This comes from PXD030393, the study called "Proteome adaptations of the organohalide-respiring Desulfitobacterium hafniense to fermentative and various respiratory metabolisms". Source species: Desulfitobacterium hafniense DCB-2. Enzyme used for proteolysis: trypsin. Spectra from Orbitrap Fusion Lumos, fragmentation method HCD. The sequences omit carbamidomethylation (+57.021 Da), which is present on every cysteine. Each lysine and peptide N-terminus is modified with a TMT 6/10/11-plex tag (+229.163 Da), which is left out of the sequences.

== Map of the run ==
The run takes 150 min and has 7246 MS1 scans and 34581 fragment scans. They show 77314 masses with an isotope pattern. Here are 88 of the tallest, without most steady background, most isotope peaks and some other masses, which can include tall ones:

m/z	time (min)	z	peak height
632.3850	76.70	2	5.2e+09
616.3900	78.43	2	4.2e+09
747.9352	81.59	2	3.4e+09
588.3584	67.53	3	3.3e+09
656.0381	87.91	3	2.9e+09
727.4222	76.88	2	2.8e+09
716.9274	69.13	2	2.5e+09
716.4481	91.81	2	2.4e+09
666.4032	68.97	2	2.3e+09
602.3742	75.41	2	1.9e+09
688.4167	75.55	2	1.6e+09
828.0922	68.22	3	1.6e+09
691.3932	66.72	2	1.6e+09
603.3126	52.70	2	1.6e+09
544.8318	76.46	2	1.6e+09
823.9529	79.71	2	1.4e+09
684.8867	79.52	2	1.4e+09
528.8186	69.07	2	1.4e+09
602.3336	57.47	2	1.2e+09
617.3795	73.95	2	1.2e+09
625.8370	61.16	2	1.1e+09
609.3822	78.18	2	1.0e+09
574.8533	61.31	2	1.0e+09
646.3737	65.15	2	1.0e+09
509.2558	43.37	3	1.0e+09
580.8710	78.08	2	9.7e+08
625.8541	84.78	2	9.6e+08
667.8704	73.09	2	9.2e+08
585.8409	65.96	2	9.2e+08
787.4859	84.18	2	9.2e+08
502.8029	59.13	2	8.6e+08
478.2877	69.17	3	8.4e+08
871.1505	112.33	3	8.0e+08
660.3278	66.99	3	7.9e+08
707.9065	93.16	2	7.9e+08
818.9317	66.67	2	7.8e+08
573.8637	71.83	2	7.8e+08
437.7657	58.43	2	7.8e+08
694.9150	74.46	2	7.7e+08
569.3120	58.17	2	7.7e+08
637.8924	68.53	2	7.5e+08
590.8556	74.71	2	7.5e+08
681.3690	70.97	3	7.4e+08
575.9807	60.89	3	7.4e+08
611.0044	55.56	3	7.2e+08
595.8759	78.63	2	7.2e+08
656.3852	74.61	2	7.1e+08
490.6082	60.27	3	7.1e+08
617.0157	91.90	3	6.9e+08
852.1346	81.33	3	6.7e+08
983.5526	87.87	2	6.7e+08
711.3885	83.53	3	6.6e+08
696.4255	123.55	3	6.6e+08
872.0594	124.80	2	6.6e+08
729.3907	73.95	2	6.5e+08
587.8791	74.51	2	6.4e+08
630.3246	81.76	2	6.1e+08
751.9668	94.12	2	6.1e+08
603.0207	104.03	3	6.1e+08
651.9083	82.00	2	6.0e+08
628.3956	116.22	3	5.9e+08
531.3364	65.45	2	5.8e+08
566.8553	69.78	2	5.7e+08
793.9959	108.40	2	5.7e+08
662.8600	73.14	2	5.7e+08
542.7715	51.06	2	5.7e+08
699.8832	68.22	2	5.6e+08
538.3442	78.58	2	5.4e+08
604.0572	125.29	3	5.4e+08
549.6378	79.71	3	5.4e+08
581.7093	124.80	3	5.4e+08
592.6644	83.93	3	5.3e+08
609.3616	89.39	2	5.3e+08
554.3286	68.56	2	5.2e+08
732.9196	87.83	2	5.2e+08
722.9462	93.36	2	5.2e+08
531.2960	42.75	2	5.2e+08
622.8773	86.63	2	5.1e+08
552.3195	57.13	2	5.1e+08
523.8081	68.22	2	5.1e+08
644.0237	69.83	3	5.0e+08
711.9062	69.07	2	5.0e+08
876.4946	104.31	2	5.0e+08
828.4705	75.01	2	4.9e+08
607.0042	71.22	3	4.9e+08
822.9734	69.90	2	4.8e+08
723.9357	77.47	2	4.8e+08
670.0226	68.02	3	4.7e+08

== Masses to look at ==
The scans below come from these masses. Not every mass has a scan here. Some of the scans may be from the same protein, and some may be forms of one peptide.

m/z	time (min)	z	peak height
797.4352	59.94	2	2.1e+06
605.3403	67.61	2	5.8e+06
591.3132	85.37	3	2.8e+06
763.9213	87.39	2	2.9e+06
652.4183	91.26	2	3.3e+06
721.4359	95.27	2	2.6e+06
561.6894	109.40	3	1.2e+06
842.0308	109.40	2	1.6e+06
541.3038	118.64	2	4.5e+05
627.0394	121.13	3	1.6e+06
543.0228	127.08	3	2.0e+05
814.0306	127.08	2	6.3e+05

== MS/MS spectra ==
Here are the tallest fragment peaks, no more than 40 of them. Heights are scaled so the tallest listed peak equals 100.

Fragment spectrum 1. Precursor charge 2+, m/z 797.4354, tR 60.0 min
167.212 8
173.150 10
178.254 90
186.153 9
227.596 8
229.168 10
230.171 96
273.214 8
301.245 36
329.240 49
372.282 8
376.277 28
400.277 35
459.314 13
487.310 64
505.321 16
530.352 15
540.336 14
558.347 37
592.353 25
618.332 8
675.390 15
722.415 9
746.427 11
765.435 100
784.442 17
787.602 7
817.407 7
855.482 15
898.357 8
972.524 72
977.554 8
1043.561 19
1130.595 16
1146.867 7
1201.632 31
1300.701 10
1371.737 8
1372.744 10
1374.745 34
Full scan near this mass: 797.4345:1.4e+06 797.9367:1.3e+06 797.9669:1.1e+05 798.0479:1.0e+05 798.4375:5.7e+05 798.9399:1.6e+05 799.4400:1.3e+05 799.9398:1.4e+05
Annotated peaks: none
Best match: not identified

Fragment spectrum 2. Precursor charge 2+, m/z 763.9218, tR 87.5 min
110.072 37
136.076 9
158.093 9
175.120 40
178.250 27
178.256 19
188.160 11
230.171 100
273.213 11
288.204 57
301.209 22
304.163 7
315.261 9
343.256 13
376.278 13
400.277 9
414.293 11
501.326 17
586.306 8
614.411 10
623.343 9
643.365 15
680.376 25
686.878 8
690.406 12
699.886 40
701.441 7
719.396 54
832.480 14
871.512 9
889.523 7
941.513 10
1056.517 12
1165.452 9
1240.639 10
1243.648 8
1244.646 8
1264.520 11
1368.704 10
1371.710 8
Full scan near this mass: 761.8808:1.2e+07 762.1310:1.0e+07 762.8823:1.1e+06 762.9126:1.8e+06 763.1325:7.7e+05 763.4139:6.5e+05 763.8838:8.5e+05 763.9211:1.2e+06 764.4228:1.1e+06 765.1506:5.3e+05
Annotated peaks: y1 at 376.278, y3 at 623.343, b1 at 301.209, b2 at 414.293, b4 at 690.406, a1 at 273.213, tag ion at 230.171
Best match: AIFEVDCSK
Certainty: highly likely

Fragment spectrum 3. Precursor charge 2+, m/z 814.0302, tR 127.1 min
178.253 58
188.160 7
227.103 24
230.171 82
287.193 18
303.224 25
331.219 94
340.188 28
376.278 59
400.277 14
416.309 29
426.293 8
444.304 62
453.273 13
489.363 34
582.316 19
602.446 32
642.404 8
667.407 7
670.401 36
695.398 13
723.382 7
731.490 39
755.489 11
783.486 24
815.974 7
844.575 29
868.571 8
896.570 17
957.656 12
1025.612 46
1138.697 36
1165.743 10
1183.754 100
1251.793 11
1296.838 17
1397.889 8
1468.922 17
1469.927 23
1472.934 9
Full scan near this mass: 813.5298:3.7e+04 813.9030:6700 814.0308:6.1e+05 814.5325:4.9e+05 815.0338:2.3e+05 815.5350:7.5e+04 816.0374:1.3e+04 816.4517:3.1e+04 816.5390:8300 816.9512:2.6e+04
Annotated peaks: y1 at 376.278, y2 at 489.363, y3 at 602.446, y4 at 731.490, y5 at 844.575, y6 at 957.656, y8 at 1183.754, y9 at 1296.838, b1 at 331.219, b2 at 444.304, b4 at 670.401, b5 at 783.486, b6 at 896.570, b7 at 1025.612, b8 at 1138.697, b9 at 1251.793, y8-H2O at 1165.743, b2-H2O at 426.293, a1 at 303.224, a2 at 416.309, a4 at 642.404, a5 at 755.489, a6 at 868.571, int PE at 227.103, int LPE at 340.188, int LPEL at 453.273, int PELLE at 582.316, int PELLEL at 695.398, tag ion at 230.171
Best match: TLPELLELLK
Certainty: almost certain

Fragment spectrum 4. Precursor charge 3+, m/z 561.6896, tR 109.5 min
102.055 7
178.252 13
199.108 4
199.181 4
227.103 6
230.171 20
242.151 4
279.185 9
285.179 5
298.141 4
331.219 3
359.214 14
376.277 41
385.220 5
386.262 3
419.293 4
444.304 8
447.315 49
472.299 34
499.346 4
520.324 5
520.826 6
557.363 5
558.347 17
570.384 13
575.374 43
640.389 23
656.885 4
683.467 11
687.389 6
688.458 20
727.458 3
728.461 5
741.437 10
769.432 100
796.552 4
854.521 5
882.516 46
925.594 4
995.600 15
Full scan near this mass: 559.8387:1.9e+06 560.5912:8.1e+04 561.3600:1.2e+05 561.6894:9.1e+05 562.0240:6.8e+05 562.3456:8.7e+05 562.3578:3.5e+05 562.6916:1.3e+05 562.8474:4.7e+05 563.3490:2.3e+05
Annotated peaks: y1 at 376.277, y2 at 447.315, y3 at 575.374, y4 at 688.458, b1 at 359.214, b2 at 472.299, b4 at 640.389, b5 at 769.432, b6 at 882.516, b7 at 995.600, y3-H2O at 557.363, y3-NH3 at 558.347, a1 at 331.219, a2 at 444.304, a5 at 741.437, a6 at 854.521, int IQ at 242.151, int PAE at 298.141, imm(E) at 102.055, tag ion at 230.171
Best match: ELPAELLIQAK
Certainty: almost certain

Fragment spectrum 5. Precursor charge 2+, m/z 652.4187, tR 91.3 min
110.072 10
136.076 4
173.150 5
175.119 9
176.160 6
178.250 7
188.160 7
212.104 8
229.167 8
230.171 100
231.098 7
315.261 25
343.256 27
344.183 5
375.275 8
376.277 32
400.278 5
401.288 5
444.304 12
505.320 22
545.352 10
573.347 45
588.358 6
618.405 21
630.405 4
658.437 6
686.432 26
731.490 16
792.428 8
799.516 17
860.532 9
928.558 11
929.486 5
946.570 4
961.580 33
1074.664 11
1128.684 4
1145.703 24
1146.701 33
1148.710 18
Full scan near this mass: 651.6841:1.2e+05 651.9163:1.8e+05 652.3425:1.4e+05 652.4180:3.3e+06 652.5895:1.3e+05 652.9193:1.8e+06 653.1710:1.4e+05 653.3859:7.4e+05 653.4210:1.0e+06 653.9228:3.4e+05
Annotated peaks: y1 at 376.277, y2 at 505.320, y3 at 618.405, y4 at 731.490, y5 at 860.532, y6 at 961.580, b1 at 343.256, b2 at 444.304, b3 at 573.347, b4 at 686.432, b5 at 799.516, b6 at 928.558, a1 at 315.261, a3 at 545.352, a4 at 658.437, int TE at 231.098, int TEI at 344.183, tag ion at 230.171
Best match: ITEIIEK
Certainty: almost certain

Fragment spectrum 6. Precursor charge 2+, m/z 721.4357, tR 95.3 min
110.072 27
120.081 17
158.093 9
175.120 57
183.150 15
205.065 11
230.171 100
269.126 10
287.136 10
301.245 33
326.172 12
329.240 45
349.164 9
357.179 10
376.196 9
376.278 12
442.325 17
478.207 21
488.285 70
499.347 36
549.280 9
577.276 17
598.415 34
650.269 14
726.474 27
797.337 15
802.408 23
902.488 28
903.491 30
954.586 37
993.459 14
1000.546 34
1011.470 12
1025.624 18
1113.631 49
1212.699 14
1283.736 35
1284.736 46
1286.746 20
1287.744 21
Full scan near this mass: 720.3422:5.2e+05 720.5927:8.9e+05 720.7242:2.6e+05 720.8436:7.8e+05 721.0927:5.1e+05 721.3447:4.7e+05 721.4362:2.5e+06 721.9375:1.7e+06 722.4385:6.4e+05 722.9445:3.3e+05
Annotated peaks: y1 at 175.120, y4 at 488.285, y9 at 1000.546, y10 at 1113.631, b1 at 329.240, b2 at 442.325, b3 at 499.347, b4 at 598.415, b5 at 726.474, b7 at 954.586, b8 at 1025.624, y1-NH3 at 158.093, y2-NH3 at 287.136, a1 at 301.245, int QLD at 357.179, tag ion at 230.171
Best match: VIGVQLDAIER
Certainty: almost certain

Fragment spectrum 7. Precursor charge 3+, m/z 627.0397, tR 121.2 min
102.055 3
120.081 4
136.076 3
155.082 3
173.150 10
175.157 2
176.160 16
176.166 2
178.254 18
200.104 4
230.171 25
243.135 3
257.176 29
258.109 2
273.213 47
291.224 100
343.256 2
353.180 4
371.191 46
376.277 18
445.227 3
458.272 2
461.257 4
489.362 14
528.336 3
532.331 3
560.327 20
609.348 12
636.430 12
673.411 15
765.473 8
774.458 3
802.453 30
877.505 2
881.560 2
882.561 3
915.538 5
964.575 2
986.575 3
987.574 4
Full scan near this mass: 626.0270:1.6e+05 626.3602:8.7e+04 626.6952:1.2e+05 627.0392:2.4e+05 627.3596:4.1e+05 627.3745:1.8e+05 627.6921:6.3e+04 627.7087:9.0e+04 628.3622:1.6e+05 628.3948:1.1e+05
Annotated peaks: y1 at 376.277, y2 at 489.362, y3 at 636.430, y4 at 765.473, y6 at 964.575, b3 at 461.257, b4 at 560.327, b5 at 673.411, b6 at 802.453, b7 at 915.538, b8 at 986.575, a4 at 532.331, a6 at 774.458, imm(E) at 102.055, imm(F) at 120.081, tag ion at 230.171, b8 isotope at 987.574
Best match: SSGVIEIAQEFLK
Certainty: almost certain

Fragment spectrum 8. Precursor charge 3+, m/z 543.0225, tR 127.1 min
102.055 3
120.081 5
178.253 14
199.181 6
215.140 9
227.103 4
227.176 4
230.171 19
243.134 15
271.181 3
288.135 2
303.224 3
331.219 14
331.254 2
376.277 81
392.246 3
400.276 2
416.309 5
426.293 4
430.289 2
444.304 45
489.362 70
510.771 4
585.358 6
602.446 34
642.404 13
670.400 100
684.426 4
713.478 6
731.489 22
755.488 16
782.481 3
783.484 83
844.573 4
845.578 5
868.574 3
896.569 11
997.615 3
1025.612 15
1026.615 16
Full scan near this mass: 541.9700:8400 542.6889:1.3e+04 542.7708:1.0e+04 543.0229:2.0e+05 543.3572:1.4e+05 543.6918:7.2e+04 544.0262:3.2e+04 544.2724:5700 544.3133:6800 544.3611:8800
The same neutral mass as scan 3, in a different charge state and at about the same time. Recurring here: that scan's b5, b6, b7, y1, y2, y3, y4 and y5.
Annotated peaks: y1 at 376.277, y2 at 489.362, y3 at 602.446, y4 at 731.489, y5 at 844.573, b1 at 331.219, b2 at 444.304, b4 at 670.400, b5 at 783.484, b6 at 896.569, b7 at 1025.612, y4-H2O at 713.478, b2-H2O at 426.293, a1 at 303.224, a2 at 416.309, a4 at 642.404, a5 at 755.488, a6 at 868.574, a7 at 997.615, int LL-CO at 199.181, int EL-CO at 215.140, int PE at 227.103, int LL at 227.176, int EL at 243.134, imm(E) at 102.055, tag ion at 230.171, b7 isotope at 1026.615
Best match: TLPELLELLK
Certainty: almost certain

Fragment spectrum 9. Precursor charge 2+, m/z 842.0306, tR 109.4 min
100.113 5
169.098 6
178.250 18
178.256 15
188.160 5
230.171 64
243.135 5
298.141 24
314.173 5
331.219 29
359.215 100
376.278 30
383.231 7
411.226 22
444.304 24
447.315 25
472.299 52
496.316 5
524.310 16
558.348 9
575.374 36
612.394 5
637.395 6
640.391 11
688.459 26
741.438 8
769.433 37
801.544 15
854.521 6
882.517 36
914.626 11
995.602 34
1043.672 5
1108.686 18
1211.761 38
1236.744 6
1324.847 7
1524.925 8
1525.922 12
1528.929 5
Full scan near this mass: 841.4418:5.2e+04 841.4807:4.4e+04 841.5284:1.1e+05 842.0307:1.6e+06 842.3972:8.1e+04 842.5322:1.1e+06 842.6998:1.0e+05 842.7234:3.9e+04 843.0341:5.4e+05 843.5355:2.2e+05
The same neutral mass as scan 4, in a different charge state and at about the same time. Recurring here: scan 4's b4, b5, b6, b7, y1, y2, y3 and y4.
Annotated peaks: y1 at 376.278, y2 at 447.315, y3 at 575.374, y4 at 688.459, y5 at 801.544, y6 at 914.626, y7 at 1043.672, y9 at 1211.761, y10 at 1324.847, b1 at 359.215, b2 at 472.299, b4 at 640.391, b5 at 769.433, b6 at 882.517, b7 at 995.602, b8 at 1108.686, b9 at 1236.744, y3-NH3 at 558.348, a1 at 331.219, a2 at 444.304, a4 at 612.394, a5 at 741.438, a6 at 854.521, int PA at 169.098, int EL at 243.135, int PAE at 298.141, int AEL at 314.173, int LPAE at 411.226, int PAELL at 524.310, int PAELLI at 637.395, tag ion at 230.171
Best match: ELPAELLIQAK
Certainty: almost certain

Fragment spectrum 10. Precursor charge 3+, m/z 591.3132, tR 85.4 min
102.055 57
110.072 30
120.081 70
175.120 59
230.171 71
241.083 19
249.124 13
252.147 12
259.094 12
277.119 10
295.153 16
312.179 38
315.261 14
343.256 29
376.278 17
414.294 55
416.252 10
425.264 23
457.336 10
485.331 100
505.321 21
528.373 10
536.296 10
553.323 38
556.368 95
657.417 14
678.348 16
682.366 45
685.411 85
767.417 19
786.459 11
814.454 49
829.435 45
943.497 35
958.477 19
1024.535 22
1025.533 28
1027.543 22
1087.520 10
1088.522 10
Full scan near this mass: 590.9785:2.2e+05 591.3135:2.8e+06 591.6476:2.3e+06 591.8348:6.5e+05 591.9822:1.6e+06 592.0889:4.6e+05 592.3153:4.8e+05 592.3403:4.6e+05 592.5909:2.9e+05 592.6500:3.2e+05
Annotated peaks: y1 at 175.120, y2 at 312.179, y3 at 425.264, y4 at 553.323, y5 at 682.366, y6 at 829.435, y7 at 958.477, y8 at 1087.520, b1 at 343.256, b2 at 414.294, b3 at 485.331, b4 at 556.368, b5 at 685.411, b6 at 814.454, b7 at 943.497, y2-NH3 at 295.153, y4-NH3 at 536.296, a1 at 315.261, a3 at 457.336, a4 at 528.373, a5 at 657.417, a6 at 786.459, int EE-H2O at 241.083, int EF-CO at 249.124, int EE at 259.094, int EF at 277.119, imm(E) at 102.055, imm(H) at 110.072, imm(F) at 120.081, tag ion at 230.171, y8 isotope at 1088.522
Best match: IAAAEEEFEQIHR
Certainty: almost certain

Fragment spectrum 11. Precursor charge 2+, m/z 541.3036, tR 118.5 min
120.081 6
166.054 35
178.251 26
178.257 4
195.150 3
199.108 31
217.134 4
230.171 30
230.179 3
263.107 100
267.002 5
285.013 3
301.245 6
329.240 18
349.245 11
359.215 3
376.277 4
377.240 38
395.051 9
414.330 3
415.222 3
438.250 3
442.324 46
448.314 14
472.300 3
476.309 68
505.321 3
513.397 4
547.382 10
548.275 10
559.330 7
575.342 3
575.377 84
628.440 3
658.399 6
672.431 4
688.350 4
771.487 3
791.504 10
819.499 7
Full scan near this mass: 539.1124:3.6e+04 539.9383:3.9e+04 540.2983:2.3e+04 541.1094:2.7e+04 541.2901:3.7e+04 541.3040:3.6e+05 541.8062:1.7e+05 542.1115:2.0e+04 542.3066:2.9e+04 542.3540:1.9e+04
Annotated peaks: y1 at 166.054, y2 at 263.107, b1 at 377.240, b2 at 476.309, b3 at 575.377, b4 at 672.431, b5 at 819.499, y2-CH4SO at 199.108, a1 at 349.245, a2 at 448.314, a3 at 547.382, a5 at 791.504, imm(F) at 120.081, tag ion at 230.171
Best match: FVVPFPM(+15.99)
Certainty: almost certain

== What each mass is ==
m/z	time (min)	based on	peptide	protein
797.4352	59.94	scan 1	unlabelled	-
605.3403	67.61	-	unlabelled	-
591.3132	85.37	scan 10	IAAAEEEFEQIHR	Aminotransferase class V (B8FTI3)
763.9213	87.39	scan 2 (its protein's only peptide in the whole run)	AIFEVDCSK	truB (rests on one peptide)
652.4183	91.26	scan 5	ITEIIEK	Carbamoyl-phosphate synthase, large subunit (B8G1P6)
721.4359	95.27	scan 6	VIGVQLDAIER	Carbamoyl-phosphate synthase, large subunit (B8G1P6)
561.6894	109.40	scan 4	ELPAELLIQAK	Carbamoyl-phosphate synthase, large subunit (B8G1P6)
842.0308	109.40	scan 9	ELPAELLIQAK	Carbamoyl-phosphate synthase, large subunit (B8G1P6)
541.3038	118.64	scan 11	FVVPFPM(+15.99)	Flagellar Assembly Protein A N-terminal region domain-containing protein (B8FTL6)
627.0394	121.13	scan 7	SSGVIEIAQEFLK	Carbamoyl-phosphate synthase, large subunit (B8G1P6)
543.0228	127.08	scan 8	TLPELLELLK	Carbamoyl-phosphate synthase, large subunit (B8G1P6)
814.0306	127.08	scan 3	TLPELLELLK	Carbamoyl-phosphate synthase, large subunit (B8G1P6)

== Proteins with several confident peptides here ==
- Scans 3, 4, 5, 6, 7, 8 and 9: 5 peptides of Carbamoyl-phosphate synthase, large subunit (Dhaf_0352, B8G1P6). These scans cover residues 74-80, 115-125, 416-425, 479-489 and 951-963 of its 1075 residues.